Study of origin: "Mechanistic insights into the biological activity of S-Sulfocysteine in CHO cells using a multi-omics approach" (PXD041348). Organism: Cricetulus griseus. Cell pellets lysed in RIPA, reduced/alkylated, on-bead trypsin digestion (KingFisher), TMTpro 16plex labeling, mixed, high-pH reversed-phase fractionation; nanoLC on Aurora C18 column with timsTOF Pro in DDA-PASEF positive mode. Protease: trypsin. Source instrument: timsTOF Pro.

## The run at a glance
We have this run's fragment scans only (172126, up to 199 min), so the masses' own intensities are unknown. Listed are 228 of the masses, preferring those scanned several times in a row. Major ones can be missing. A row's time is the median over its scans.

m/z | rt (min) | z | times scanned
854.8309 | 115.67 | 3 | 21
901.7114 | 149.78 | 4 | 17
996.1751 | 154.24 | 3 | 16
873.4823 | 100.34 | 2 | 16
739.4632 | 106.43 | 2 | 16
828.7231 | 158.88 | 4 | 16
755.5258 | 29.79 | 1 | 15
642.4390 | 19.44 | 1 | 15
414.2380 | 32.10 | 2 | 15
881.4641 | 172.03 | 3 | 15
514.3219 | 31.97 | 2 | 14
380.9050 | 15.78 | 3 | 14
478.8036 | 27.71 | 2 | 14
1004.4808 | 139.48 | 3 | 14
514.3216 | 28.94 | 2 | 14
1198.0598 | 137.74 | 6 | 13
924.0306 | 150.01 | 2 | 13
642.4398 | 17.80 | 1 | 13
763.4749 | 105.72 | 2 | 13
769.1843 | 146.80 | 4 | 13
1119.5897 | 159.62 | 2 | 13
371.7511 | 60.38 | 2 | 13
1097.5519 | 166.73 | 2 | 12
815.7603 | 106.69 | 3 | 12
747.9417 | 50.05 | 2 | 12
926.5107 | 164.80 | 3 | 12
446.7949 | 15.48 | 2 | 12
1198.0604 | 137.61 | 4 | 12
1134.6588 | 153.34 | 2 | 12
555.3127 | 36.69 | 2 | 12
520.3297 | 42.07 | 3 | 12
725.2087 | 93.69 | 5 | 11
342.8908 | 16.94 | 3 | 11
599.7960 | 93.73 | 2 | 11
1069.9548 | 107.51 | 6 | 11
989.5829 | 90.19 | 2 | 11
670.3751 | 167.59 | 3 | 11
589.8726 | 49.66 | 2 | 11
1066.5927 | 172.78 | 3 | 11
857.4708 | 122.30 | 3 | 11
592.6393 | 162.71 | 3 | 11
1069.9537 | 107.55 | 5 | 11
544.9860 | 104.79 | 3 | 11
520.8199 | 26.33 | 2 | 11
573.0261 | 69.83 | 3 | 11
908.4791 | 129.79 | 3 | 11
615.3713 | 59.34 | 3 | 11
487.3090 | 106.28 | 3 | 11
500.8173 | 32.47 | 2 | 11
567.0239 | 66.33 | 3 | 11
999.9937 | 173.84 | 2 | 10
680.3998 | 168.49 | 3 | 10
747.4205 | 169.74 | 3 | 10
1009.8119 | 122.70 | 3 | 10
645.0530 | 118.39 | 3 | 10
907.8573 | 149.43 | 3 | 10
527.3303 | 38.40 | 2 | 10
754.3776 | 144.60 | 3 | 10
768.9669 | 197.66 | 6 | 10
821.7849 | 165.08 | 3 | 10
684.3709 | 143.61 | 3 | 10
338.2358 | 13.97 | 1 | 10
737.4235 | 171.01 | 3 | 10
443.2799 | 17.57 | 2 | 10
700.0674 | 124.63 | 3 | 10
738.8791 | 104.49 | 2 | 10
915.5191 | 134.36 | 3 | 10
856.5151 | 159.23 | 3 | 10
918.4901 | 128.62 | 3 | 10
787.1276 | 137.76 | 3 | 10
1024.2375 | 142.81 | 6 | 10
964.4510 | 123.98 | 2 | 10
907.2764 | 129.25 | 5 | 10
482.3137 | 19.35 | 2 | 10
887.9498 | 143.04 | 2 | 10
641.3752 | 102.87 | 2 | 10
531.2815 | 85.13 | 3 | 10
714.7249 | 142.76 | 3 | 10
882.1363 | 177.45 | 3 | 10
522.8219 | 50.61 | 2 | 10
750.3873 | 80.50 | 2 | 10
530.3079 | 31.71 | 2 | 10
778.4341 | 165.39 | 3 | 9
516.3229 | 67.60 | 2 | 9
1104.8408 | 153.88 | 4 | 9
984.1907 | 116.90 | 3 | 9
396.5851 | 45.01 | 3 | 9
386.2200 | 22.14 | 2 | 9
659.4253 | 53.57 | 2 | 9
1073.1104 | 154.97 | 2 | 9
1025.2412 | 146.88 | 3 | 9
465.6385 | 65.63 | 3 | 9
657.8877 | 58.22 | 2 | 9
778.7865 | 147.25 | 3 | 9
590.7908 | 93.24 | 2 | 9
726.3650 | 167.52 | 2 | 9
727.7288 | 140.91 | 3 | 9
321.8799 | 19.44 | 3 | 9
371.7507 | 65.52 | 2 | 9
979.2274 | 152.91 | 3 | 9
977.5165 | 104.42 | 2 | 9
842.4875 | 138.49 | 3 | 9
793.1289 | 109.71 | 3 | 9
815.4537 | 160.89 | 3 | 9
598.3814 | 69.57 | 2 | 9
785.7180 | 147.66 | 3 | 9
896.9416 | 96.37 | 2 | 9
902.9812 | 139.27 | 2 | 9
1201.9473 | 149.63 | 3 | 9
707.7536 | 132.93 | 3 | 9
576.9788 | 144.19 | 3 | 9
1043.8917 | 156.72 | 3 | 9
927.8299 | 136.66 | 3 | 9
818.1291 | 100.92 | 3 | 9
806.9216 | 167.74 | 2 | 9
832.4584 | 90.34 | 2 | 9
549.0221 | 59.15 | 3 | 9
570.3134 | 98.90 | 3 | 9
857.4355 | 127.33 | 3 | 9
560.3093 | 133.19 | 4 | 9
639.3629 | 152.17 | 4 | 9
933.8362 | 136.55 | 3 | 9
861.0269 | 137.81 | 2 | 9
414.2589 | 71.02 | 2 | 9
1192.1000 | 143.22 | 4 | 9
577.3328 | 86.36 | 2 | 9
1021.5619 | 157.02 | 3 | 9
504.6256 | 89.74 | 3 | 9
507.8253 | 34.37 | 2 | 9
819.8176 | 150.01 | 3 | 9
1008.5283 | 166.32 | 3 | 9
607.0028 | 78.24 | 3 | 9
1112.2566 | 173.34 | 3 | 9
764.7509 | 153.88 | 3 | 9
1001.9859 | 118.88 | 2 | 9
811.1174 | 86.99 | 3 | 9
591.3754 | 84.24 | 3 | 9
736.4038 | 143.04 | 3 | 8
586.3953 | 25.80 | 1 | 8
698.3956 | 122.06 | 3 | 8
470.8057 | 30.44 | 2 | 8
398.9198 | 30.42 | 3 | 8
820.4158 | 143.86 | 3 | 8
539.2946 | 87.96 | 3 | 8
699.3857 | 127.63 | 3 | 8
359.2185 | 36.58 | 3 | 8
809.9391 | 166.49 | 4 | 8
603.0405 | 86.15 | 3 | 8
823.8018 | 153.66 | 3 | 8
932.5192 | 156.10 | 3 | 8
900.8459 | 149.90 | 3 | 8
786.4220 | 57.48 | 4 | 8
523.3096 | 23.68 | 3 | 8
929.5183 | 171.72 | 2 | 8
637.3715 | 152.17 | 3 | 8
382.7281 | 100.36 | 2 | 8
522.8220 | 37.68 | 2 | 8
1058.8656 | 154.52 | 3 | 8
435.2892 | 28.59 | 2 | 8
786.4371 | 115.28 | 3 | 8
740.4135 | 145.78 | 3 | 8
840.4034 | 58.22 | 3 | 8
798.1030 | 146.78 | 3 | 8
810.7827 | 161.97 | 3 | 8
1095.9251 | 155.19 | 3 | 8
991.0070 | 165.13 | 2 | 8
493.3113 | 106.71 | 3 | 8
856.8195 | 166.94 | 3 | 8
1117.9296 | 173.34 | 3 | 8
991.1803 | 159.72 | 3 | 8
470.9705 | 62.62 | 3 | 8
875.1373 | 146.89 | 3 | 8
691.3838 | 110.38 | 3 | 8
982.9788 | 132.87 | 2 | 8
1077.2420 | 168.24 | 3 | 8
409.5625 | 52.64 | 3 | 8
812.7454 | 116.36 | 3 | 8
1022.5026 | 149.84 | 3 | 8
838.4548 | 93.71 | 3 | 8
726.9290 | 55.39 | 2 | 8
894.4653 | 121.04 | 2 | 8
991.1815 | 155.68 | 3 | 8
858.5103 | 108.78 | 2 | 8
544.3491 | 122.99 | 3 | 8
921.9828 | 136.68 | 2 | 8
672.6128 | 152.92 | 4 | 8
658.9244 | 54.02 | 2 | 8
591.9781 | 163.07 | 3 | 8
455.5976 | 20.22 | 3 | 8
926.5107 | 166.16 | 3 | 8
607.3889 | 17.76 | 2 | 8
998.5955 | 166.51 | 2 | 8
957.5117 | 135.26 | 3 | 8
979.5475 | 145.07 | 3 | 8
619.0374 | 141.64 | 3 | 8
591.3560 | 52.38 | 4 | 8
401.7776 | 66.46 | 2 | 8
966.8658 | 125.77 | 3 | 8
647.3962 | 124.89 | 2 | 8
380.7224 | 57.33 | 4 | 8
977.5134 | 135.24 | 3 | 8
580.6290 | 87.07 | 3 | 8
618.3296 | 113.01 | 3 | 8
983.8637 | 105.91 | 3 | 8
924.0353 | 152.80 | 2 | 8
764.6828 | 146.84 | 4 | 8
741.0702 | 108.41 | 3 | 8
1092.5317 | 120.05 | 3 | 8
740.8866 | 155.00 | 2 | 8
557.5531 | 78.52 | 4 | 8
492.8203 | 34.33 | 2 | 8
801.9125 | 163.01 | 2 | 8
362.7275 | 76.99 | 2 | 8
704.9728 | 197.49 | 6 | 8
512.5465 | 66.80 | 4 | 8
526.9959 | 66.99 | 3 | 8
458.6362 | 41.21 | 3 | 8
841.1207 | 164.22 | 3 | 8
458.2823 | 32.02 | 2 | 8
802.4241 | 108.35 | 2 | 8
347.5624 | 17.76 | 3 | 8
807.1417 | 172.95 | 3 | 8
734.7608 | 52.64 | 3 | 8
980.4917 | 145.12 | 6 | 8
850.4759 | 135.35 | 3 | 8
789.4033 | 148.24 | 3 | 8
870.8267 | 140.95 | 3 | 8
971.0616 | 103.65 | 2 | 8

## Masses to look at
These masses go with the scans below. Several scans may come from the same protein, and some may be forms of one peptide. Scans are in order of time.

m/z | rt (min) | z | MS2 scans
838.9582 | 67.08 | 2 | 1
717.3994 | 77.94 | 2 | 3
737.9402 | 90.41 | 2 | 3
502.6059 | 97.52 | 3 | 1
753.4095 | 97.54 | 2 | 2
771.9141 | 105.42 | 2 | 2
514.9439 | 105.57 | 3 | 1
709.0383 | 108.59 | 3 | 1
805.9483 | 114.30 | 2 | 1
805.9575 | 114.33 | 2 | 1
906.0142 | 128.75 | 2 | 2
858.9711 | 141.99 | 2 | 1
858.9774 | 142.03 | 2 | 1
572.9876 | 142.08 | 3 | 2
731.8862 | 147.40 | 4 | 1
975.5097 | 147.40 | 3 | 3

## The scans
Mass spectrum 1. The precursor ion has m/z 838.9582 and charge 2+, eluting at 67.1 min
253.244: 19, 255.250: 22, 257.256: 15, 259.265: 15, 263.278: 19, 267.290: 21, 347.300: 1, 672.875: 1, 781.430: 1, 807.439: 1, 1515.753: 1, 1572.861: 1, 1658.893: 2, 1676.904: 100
Likeliest peptide: [+304.2071]-SGTFAGAGESGK[+304.2071]
Estimated confidence: low
Annotation:
781.43: y5
807.44: b6-H2O
1676.90: precursor

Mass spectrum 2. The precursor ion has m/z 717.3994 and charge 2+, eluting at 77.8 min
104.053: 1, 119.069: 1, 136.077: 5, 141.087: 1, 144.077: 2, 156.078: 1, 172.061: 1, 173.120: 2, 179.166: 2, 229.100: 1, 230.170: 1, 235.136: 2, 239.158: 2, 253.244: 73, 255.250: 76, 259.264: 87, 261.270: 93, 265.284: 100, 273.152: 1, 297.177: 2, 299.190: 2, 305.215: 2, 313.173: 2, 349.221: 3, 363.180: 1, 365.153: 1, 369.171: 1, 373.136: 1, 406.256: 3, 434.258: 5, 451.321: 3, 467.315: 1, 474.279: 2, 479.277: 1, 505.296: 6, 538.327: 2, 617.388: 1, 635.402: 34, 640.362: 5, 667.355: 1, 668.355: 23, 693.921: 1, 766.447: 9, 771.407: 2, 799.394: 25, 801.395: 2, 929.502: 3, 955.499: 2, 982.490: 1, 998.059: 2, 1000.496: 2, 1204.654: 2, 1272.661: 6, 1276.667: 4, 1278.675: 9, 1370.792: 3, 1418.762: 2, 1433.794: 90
Likeliest peptide: [+304.2071]-EAYMPSK[+304.2071]
Estimated confidence: high
Annotation:
451.32: y1 +K[+304.2071]
635.40: y3 +PS
766.45: y4 +M
929.50: y5 +Y
434.26: b1 +[+304.2071]-E
505.30: b2 +A
668.36: b3 +Y
799.39: b4 +M
617.39: y3-H2O
406.26: a1
640.36: a3
771.41: a4
1433.79: precursor
104.05: imm(M)
136.08: imm(Y)
305.22: intact tag

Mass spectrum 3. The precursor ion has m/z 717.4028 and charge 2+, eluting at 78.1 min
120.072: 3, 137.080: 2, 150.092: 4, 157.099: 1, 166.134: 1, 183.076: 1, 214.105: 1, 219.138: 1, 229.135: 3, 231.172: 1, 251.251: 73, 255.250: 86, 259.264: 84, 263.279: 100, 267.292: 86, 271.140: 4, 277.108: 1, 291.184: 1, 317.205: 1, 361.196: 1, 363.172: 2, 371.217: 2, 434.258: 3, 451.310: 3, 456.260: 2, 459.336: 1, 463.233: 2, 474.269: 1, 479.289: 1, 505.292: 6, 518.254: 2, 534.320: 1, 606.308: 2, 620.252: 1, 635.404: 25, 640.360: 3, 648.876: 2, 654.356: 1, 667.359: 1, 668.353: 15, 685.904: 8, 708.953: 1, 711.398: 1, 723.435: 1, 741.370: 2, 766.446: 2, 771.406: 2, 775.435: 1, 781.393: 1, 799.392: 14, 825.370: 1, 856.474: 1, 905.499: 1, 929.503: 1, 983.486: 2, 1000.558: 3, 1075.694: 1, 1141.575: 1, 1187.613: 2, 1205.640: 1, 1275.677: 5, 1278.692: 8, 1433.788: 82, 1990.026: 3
The same precursor as scan 2 and at about the same time. The peaks in common include scan 2's b1, b2, b3, b4, y3, y4 and y5.
Likeliest peptide: [+304.2071]-EAYMPSK[+304.2071]
Estimated confidence: fairly high
Annotation:
635.40: y3 +PSK[+304.2071]
766.45: y4 +M
929.50: y5 +Y
1000.56: y6 +A
434.26: b1 +[+304.2071]-E
505.29: b2 +A
668.35: b3 +Y
799.39: b4 +M
983.49: b6 +PS
456.26: y5-H2O²⁺
781.39: b4-H2O
640.36: a3
771.41: a4
1433.79: precursor

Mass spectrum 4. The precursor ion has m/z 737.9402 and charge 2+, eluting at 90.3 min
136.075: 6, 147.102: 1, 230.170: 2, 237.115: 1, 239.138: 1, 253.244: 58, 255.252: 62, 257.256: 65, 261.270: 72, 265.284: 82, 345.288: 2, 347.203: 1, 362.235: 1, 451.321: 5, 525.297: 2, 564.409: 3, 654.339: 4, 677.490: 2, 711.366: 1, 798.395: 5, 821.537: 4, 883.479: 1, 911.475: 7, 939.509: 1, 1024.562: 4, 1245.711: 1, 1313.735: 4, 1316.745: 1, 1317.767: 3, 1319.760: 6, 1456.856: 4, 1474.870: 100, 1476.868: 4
Likeliest peptide: [+304.2071]-GYEGSLIK[+304.2071]
Estimated confidence: fairly high
Annotation:
451.32: y1 +K[+304.2071]
564.41: y2 +I
677.49: y3 +L
821.54: y5 +GS
362.24: b1 +[+304.2071]-G
525.30: b2 +Y
654.34: b3 +E
711.37: b4 +G
798.40: b5 +S
911.48: b6 +L
1024.56: b7 +I
883.48: a6
1474.87: precursor
136.08: imm(Y)

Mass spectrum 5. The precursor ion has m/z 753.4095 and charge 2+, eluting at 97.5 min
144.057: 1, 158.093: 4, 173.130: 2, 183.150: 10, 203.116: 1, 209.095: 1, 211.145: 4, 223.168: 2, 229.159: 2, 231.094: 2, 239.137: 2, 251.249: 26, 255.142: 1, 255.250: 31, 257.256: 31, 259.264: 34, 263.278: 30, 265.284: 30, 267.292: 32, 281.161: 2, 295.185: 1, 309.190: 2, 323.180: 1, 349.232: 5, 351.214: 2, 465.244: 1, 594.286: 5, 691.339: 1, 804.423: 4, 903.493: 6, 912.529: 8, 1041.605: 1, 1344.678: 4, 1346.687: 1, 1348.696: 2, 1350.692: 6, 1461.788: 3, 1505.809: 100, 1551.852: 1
Likeliest peptide: [+304.2071]-C[+57.0215]EPIVMTVPR
Estimated confidence: fairly high
Annotation:
912.53: y8
465.24: b1 +[+304.2071]-C[+57.0215]
594.29: b2 +E
691.34: b3 +P
804.42: b4 +I
903.49: b5 +V
158.09: y1-NH3
255.14: y2-NH3
1505.81: precursor

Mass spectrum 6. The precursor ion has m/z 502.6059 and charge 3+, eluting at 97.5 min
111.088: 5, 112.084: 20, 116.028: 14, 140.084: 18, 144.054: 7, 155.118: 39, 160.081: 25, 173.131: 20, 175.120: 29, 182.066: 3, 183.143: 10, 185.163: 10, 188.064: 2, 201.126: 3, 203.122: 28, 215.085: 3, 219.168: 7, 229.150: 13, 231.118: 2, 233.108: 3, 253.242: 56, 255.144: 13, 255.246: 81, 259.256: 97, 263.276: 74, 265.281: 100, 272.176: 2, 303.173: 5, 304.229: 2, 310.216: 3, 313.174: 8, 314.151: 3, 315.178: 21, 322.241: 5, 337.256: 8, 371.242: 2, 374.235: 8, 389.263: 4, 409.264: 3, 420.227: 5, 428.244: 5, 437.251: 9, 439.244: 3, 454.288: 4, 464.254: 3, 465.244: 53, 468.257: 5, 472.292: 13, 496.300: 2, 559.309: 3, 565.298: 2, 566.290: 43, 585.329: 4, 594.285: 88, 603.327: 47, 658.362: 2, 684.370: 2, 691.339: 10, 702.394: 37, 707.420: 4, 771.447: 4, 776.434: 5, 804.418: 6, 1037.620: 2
The same neutral mass as scan 5, in a different charge state and at about the same time. The peaks in common include that scan's b1, b2, b3 and b4.
Likeliest peptide: [+304.2071]-C[+57.0215]EPIVMTVPR
Estimated confidence: high
Annotation:
175.12: y1 +R
272.18: y2 +P
371.24: y3 +V
472.29: y4 +T
603.33: y5 +M
702.39: y6 +V
465.24: b1 +[+304.2071]-C[+57.0215]
594.29: b2 +E
691.34: b3 +P
804.42: b4 +I
255.14: y2-NH3
585.33: y5-H2O
437.25: a1
566.29: a2

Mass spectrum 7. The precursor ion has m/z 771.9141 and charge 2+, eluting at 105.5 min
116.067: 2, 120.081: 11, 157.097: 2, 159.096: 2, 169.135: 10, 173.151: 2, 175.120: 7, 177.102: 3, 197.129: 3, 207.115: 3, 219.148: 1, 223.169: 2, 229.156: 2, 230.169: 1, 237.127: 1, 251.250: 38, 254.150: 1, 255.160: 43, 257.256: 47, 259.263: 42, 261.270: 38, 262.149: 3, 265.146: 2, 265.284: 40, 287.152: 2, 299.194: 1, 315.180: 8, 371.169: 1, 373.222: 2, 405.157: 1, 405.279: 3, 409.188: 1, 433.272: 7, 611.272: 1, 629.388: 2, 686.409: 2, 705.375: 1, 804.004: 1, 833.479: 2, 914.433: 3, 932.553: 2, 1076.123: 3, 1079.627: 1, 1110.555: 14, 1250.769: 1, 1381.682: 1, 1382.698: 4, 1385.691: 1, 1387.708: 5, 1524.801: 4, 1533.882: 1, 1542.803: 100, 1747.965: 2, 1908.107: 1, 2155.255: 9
Likeliest peptide: [+304.2071]-QPVGFVSFDSR
Estimated confidence: fairly high
Annotation:
175.12: y1 +R
262.15: y2 +S
611.27: y5 +SFD
914.43: y8 +GFV
1110.56: y10 +PV
433.27: b1 +[+304.2071]-Q
629.39: b3 +PV
686.41: b4 +G
833.48: b5 +F
932.55: b6 +V
405.28: a1
120.08: imm(F)

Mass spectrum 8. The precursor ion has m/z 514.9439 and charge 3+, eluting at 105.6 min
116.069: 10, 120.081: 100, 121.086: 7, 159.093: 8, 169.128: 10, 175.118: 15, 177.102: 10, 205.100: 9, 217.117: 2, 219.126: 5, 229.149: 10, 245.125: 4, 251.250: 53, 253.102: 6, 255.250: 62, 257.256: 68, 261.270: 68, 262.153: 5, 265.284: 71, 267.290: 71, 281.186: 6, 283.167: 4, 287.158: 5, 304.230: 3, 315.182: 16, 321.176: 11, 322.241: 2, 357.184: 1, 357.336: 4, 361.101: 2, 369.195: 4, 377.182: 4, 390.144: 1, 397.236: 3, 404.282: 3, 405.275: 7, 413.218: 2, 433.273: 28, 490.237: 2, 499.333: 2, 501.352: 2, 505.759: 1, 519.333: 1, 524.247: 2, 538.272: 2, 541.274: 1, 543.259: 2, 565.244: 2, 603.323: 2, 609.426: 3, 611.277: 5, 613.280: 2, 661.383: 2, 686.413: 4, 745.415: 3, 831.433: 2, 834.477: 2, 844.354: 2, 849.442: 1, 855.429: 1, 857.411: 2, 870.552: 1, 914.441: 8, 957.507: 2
Same neutral mass as scan 7, at another charge and at about the same time. Shared peaks include scan 7's b1, b4, y1, y2, y5 and y8.
Likeliest peptide: [+304.2071]-QPVGFVSFDSR
Estimated confidence: high
Annotation:
175.12: y1 +R
262.15: y2 +S
377.18: y3 +D
524.25: y4 +F
611.28: y5 +S
857.41: y7 +FV
914.44: y8 +G
433.27: b1 +[+304.2071]-Q
686.41: b4 +PVG
245.13: y2-NH3
405.28: a1
120.08: imm(F)
121.09: imm(F) isotope

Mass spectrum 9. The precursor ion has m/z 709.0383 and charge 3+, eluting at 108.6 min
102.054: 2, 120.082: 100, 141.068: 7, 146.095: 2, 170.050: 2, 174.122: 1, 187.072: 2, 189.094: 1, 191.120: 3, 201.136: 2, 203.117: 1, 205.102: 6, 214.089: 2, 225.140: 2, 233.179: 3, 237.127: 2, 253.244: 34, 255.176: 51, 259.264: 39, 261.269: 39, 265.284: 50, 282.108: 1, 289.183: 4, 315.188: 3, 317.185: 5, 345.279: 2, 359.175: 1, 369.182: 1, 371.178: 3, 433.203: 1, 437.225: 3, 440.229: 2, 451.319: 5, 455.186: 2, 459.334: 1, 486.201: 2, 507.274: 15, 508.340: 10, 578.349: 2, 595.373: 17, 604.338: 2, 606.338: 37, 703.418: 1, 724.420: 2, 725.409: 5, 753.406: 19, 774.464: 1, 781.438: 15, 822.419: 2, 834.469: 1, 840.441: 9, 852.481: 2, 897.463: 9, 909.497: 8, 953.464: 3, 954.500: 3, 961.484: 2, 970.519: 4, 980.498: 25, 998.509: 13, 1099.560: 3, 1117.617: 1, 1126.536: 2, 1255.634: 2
Likeliest peptide: [+304.2071]-SDVFSGTFAGAGESGK[+304.2071]
Estimated confidence: high
Annotation:
451.32: y1 +K[+304.2071]
508.34: y2 +G
595.37: y3 +S
724.42: y4 +E
781.44: y5 +G
852.48: y6 +A
909.50: y7 +G
507.27: b2 +[+304.2071]-SD
606.34: b3 +V
753.41: b4 +F
840.44: b5 +S
897.46: b6 +G
998.51: b7 +T
289.18: y3-H2O²⁺
834.47: y6-H2O
980.50: b7-H2O
1255.63: b10-H2O
578.35: a3
970.52: a7
187.07: GE internal
102.05: imm(E)
120.08: imm(F)

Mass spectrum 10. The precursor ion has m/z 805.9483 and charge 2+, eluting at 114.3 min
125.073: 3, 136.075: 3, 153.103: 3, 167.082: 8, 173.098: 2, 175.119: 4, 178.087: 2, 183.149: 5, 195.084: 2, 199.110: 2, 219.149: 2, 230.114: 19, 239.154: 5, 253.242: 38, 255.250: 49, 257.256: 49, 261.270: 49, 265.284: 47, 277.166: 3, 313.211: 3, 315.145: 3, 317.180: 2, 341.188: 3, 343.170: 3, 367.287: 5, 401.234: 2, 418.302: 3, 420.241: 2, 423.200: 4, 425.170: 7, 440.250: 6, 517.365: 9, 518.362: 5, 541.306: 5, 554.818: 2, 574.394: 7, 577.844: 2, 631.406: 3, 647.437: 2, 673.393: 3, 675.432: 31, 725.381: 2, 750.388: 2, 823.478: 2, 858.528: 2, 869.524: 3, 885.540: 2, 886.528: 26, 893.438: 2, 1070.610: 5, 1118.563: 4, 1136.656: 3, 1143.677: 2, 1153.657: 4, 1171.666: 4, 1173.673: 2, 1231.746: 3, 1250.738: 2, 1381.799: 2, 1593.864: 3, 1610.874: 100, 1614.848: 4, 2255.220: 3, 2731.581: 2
Likeliest peptide: [+304.2071]-LVGTPNPSTPLPN
Estimated confidence: fairly high
Annotation:
230.11: y2 +PN
440.25: y4 +PL
541.31: y5 +T
725.38: y7 +PS
418.30: b1 +[+304.2071]-L
517.37: b2 +V
574.39: b3 +G
675.43: b4 +T
886.53: b6 +PN
1070.61: b8 +PS
1171.67: b9 +T
1381.80: b11 +PL
1153.66: b9-H2O
647.44: a4

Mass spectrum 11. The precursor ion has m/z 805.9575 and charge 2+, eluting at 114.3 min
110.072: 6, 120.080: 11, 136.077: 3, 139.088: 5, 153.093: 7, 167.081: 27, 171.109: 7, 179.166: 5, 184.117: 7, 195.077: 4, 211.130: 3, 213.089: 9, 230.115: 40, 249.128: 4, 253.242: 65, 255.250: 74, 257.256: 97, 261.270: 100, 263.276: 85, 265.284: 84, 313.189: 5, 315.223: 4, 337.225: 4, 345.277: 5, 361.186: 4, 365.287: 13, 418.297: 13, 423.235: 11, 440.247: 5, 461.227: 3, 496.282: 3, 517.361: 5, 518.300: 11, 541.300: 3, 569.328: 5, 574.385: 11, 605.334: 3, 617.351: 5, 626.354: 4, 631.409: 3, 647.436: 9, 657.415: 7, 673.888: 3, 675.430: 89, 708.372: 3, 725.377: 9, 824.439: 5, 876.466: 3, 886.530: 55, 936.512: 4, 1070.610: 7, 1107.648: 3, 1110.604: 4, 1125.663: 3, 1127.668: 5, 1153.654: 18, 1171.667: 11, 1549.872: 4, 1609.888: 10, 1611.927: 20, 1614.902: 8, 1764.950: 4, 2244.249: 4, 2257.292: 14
Same precursor as scan 10 and at about the same time. The peaks in common include scan 10's b4, b6, b8, b9, y2, y4, y5 and y7.
Likeliest peptide: [+304.2071]-LVGTPNPSTPLPN
Estimated confidence: high
Annotation:
230.12: y2 +PN
440.25: y4 +PL
541.30: y5 +T
725.38: y7 +PS
418.30: b1 +[+304.2071]-L
517.36: b2 +V
574.39: b3 +G
675.43: b4 +T
886.53: b6 +PN
1070.61: b8 +PS
1171.67: b9 +T
213.09: y2-NH3
657.42: b4-H2O
1153.65: b9-H2O
647.44: a4

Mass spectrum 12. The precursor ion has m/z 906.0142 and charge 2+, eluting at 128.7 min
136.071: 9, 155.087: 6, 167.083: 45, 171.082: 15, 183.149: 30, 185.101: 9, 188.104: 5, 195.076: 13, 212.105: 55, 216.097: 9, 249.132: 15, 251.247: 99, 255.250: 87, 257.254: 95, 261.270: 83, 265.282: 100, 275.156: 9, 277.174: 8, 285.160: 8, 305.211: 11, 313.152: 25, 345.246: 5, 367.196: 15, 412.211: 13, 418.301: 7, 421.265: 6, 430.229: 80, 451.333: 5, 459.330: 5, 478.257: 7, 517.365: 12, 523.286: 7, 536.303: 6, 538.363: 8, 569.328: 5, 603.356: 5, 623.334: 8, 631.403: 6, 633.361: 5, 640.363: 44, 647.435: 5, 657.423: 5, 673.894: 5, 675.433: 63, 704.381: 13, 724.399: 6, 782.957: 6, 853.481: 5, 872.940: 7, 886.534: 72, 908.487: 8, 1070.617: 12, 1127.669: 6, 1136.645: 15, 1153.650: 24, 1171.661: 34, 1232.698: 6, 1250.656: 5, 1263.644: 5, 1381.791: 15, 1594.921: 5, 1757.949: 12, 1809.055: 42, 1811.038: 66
Compared with scan 11, this peptide measures about 200.11 Da heavier. The peaks in common include that scan's b1, b2, b4, b6, b8 and b9. Moved by the same mass: that scan's y2 to 430.23 (y4 here), y4 to 640.36 (y6 here).
Likeliest peptide: [+304.2071]-LVGTPNPSTPLPNTV
Estimated confidence: high
Annotation:
430.23: y4
640.36: y6 +PL
418.30: b1 +[+304.2071]-L
517.37: b2 +V
675.43: b4 +GT
886.53: b6 +PN
1070.62: b8 +PS
1171.66: b9 +T
1381.79: b11 +PL
412.21: y4-H2O
623.33: y6-NH3
657.42: b4-H2O
1153.65: b9-H2O
647.44: a4
313.15: TPN internal
523.29: PLPNT internal
305.21: intact tag

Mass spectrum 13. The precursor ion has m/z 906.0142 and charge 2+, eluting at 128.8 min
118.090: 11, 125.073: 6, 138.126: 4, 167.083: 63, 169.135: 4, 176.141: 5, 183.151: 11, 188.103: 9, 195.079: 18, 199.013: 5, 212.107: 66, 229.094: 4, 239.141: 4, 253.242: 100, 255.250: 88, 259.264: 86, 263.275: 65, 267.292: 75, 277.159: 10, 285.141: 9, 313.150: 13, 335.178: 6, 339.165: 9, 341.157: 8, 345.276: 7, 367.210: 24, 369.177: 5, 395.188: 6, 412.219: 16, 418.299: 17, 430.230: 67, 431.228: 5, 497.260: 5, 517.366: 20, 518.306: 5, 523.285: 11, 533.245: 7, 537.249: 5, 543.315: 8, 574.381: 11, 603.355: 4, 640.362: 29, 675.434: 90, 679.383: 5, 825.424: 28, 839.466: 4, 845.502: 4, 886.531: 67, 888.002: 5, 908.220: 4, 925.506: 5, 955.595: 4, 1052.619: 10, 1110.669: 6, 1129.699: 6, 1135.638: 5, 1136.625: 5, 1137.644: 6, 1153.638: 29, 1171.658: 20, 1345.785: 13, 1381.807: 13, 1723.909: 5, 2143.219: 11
The same precursor as scan 12 and at about the same time. Shared peaks include scan 12's b1, b2, b4, b6, b9, b11, y4 and y6.
Likeliest peptide: [+304.2071]-LVGTPNPSTPLPNTV
Estimated confidence: high
Annotation:
430.23: y4
543.32: y5 +L
640.36: y6 +P
925.51: y9 +PST
418.30: b1 +[+304.2071]-L
517.37: b2 +V
574.38: b3 +G
675.43: b4 +T
886.53: b6 +PN
1171.66: b9 +PST
1381.81: b11 +PL
412.22: y4-H2O
1052.62: b8-H2O
1153.64: b9-H2O
313.15: TPN internal
523.29: PLPNT internal

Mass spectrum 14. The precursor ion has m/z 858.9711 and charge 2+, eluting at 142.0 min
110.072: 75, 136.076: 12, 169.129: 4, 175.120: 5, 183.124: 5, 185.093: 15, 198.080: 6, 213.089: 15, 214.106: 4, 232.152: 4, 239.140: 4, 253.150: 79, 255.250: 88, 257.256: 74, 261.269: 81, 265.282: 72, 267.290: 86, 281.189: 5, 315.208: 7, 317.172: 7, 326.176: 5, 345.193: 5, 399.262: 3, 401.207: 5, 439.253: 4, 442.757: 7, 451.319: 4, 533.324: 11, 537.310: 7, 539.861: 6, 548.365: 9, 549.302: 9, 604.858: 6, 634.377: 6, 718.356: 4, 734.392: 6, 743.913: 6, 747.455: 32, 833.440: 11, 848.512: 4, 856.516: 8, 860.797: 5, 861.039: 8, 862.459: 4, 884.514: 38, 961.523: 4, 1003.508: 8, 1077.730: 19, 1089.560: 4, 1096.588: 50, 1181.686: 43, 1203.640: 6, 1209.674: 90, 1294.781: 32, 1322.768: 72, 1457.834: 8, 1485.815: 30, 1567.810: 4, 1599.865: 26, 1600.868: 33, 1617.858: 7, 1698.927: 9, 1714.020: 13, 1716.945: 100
Likeliest peptide: [+304.2071]-LDTLHPDLIYNV
Estimated confidence: fairly high
Annotation:
833.44: y7
533.32: b2 +[+304.2071]-LD
634.38: b3 +T
747.46: b4 +L
884.51: b5 +H
1096.59: b7 +PD
1209.67: b8 +L
1322.77: b9 +I
1485.82: b10 +Y
1599.87: b11 +N
856.52: a5
1181.69: a8
1457.83: a10
1716.95: precursor
439.25: PDLI internal
110.07: imm(H)
136.08: imm(Y)
1600.87: b11 isotope

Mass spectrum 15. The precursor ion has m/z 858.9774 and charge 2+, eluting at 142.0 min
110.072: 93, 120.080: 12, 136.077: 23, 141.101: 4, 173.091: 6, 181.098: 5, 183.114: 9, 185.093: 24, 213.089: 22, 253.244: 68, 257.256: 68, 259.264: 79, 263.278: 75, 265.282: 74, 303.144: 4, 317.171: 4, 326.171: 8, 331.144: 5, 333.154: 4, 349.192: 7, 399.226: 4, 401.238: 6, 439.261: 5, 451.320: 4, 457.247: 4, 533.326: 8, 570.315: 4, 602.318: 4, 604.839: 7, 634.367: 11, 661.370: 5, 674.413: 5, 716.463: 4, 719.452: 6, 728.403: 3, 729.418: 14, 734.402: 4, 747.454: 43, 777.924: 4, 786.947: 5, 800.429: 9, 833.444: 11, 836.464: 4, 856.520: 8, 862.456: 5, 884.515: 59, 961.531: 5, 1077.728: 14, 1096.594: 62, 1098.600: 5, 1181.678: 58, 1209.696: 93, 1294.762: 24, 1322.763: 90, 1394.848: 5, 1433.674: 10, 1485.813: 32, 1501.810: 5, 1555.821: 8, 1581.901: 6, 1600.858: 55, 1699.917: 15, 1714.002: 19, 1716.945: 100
Same precursor as scan 14 and at about the same time. The peaks in common include scan 14's b3, b4, b5, b7, b8, b9, b10 and y7.
Likeliest peptide: [+304.2071]-LDTLHPDLIYNV
Estimated confidence: high
Annotation:
833.44: y7
533.33: b2 +[+304.2071]-LD
634.37: b3 +T
747.45: b4 +L
884.52: b5 +H
1096.59: b7 +PD
1209.70: b8 +L
1322.76: b9 +I
1485.81: b10 +Y
800.43: b11²⁺ +N
734.40: b10-H2O²⁺
856.52: a5
1181.68: a8
1294.76: a9
1716.95: precursor
326.17: PDL internal
602.32: PDLIY internal
110.07: imm(H)
136.08: imm(Y)

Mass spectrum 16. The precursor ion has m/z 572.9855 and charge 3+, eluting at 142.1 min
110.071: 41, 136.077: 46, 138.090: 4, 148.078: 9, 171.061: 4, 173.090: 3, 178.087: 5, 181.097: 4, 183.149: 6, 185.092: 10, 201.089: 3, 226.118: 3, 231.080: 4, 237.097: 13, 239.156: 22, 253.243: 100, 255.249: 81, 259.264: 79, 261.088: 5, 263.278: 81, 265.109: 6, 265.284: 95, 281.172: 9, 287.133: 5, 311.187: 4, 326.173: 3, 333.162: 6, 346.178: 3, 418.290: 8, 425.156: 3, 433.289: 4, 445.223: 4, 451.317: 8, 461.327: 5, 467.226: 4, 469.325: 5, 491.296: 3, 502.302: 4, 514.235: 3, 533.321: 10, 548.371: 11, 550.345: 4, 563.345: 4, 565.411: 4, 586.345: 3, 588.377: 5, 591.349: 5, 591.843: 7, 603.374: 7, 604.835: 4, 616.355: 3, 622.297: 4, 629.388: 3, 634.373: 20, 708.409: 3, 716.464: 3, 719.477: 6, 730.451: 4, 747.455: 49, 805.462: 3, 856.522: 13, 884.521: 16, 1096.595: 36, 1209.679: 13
The same neutral mass as scan 15, in a different charge state and at about the same time. The peaks in common include that scan's b2, b3, b4, b5, b7 and b8.
Likeliest peptide: [+304.2071]-LDTLHPDLIYNV
Estimated confidence: high
Annotation:
533.32: b2 +[+304.2071]-LD
634.37: b3 +T
747.46: b4 +L
884.52: b5 +H
1096.60: b7 +PD
1209.68: b8 +L
616.36: b3-H2O
856.52: a5
326.17: PDL internal
467.23: DTLH internal
110.07: imm(H)
136.08: imm(Y)

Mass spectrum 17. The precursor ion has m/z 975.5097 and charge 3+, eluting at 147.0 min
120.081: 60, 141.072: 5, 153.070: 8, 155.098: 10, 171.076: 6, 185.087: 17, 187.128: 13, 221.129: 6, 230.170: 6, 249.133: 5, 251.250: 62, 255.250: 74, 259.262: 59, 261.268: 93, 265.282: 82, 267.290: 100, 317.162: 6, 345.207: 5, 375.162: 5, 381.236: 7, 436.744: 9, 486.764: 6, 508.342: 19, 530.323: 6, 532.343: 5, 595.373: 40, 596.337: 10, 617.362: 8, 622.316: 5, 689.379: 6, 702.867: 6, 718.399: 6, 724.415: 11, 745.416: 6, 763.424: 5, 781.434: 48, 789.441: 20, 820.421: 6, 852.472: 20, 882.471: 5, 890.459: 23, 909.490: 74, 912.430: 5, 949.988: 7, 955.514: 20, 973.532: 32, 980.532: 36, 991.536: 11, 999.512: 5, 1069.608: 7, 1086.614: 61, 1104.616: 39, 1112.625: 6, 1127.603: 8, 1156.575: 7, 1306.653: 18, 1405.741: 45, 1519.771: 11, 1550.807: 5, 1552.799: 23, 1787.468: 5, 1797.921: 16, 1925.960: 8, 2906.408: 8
Compared with scan 9, the neutral mass is about 799.41 Da heavier. Shared peaks include scan 9's y2, y3, y4, y5, y6 and y7. Moved by the same mass: that scan's b3 to 1405.74 (b12 here), b4 to 1552.80 (b13 here), b7 to 1797.92 (b16 here).
Likeliest peptide: [+304.2071]-PGASTATTISDVFSGTFAGAGESGK[+304.2071]
Estimated confidence: high
Annotation:
508.34: y2 +GK[+304.2071]
595.37: y3 +S
724.42: y4 +E
781.43: y5 +G
852.47: y6 +A
909.49: y7 +G
980.53: y8 +A
1127.60: y9 +F
1519.77: y13
530.32: b3 +[+304.2071]-PGA
617.36: b4 +S
718.40: b5 +T
789.44: b6 +A
991.54: b8 +TT
1104.62: b9 +I
1405.74: b12 +SDV
1552.80: b13 +F
1797.92: b16 +SGT
763.42: y5-H2O
973.53: b8-H2O
1086.61: b9-H2O
120.08: imm(F)

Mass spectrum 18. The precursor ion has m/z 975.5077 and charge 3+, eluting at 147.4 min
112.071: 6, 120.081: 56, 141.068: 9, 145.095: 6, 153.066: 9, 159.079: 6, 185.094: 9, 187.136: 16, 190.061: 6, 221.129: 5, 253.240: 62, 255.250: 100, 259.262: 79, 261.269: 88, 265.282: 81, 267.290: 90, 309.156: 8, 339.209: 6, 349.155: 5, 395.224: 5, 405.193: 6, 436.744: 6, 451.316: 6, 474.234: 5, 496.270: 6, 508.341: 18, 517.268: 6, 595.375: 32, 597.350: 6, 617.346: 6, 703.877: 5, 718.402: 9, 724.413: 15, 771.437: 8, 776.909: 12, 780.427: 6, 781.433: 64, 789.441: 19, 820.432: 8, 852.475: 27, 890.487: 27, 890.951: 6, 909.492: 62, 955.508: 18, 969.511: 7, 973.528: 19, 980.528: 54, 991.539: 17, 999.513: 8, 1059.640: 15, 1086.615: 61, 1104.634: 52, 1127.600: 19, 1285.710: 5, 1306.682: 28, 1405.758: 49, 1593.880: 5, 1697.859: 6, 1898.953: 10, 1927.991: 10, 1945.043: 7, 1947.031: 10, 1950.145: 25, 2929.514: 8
The same precursor as scan 17 and at about the same time. Recurring here: scan 17's y2, y3, y4, y5, y6, y7, y8 and y9.
Likeliest peptide: [+304.2071]-PGASTATTISDVFSGTFAGAGESGK[+304.2071]
Estimated confidence: high
Annotation:
451.32: y1 +K[+304.2071]
508.34: y2 +G
595.38: y3 +S
724.41: y4 +E
781.43: y5 +G
852.48: y6 +A
909.49: y7 +G
980.53: y8 +A
1127.60: y9 +F
617.35: b4
718.40: b5 +T
789.44: b6 +A
890.49: b7 +T
991.54: b8 +T
1104.63: b9 +I
1306.68: b11 +SD
1405.76: b12 +V
771.44: b6-H2O
973.53: b8-H2O
1086.62: b9-H2O
969.51: precursor-H2O³⁺
120.08: imm(F)

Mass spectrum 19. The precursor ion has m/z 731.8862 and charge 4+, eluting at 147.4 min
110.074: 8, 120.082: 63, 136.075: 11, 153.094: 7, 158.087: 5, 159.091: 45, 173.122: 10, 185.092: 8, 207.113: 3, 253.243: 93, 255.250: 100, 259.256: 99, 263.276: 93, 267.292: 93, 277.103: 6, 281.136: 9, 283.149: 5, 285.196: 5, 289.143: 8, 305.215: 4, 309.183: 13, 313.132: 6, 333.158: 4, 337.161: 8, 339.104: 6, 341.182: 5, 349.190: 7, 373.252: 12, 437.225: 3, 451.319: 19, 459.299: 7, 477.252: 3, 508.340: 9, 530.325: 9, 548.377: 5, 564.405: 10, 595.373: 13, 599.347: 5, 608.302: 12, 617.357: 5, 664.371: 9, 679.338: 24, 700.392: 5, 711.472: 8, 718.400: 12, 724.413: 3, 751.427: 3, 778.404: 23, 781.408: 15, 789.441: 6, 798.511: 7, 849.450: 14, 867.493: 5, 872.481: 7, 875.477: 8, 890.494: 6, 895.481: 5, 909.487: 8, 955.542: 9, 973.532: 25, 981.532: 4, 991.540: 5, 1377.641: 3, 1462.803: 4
The same neutral mass as scan 17, in a different charge state and at about the same time. Recurring here: that scan's b4, b5, b6, b8, y2, y3, y4 and y7.
Likeliest peptide: [+304.2071]-PGASTATTISDVFSGTFAGAGESGK[+304.2071]
Estimated confidence: fairly high
Annotation:
451.32: y1 +K[+304.2071]
508.34: y2 +G
595.37: y3 +S
724.41: y4 +E
909.49: y7 +GAG
530.33: b3 +[+304.2071]-PGA
617.36: b4 +S
718.40: b5 +T
789.44: b6 +A
890.49: b7 +T
991.54: b8 +T
599.35: b4-H2O
700.39: b5-H2O
872.48: b7-H2O
973.53: b8-H2O
120.08: imm(F)
305.22: intact tag

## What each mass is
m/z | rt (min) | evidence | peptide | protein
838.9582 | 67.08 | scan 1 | [+304.2071]-SGTFAGAGESGK[+304.2071] (uncertain) | Coro1b, if the peptide is right
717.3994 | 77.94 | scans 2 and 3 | [+304.2071]-EAYMPSK[+304.2071] | Coro1b
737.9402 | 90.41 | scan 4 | [+304.2071]-GYEGSLIK[+304.2071] | Rbpms
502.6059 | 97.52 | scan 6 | [+304.2071]-C[+57.0215]EPIVMTVPR | Coro1b
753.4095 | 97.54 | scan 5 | [+304.2071]-C[+57.0215]EPIVMTVPR | Coro1b
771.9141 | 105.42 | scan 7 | [+304.2071]-QPVGFVSFDSR | Rbpms
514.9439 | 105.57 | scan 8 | [+304.2071]-QPVGFVSFDSR | Rbpms
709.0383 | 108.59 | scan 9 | [+304.2071]-SDVFSGTFAGAGESGK[+304.2071] | Coro1b
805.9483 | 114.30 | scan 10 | [+304.2071]-LVGTPNPSTPLPN | Rbpms
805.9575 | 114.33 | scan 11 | [+304.2071]-LVGTPNPSTPLPN | Rbpms
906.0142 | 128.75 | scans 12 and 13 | [+304.2071]-LVGTPNPSTPLPNTV | Rbpms
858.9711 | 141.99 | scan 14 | [+304.2071]-LDTLHPDLIYNV | Coro1b
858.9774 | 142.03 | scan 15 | [+304.2071]-LDTLHPDLIYNV | Coro1b
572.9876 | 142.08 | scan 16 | [+304.2071]-LDTLHPDLIYNV | Coro1b
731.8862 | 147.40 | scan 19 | [+304.2071]-PGASTATTISDVFSGTFAGAGESGK[+304.2071] | Coro1b
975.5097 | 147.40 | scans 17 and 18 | [+304.2071]-PGASTATTISDVFSGTFAGAGESGK[+304.2071] | Coro1b

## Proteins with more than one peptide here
- Scans 2, 3, 5, 6, 9, 14, 15, 16, 17, 18 and 19: 5 peptides of Coronin (Coro1b, G3I3Z5). These scans cover residues 171-182, 345-354, 394-400 and 423-447 of its 484 residues. Scan 1 may belong here too.
- Scans 4, 7, 8, 10, 11, 12 and 13: 4 peptides of RNA binding protein gene with multiple splicing (Rbpms, A0A8C2LG43). These scans cover residues 49-56, 61-71 and 110-124 of its 262 residues.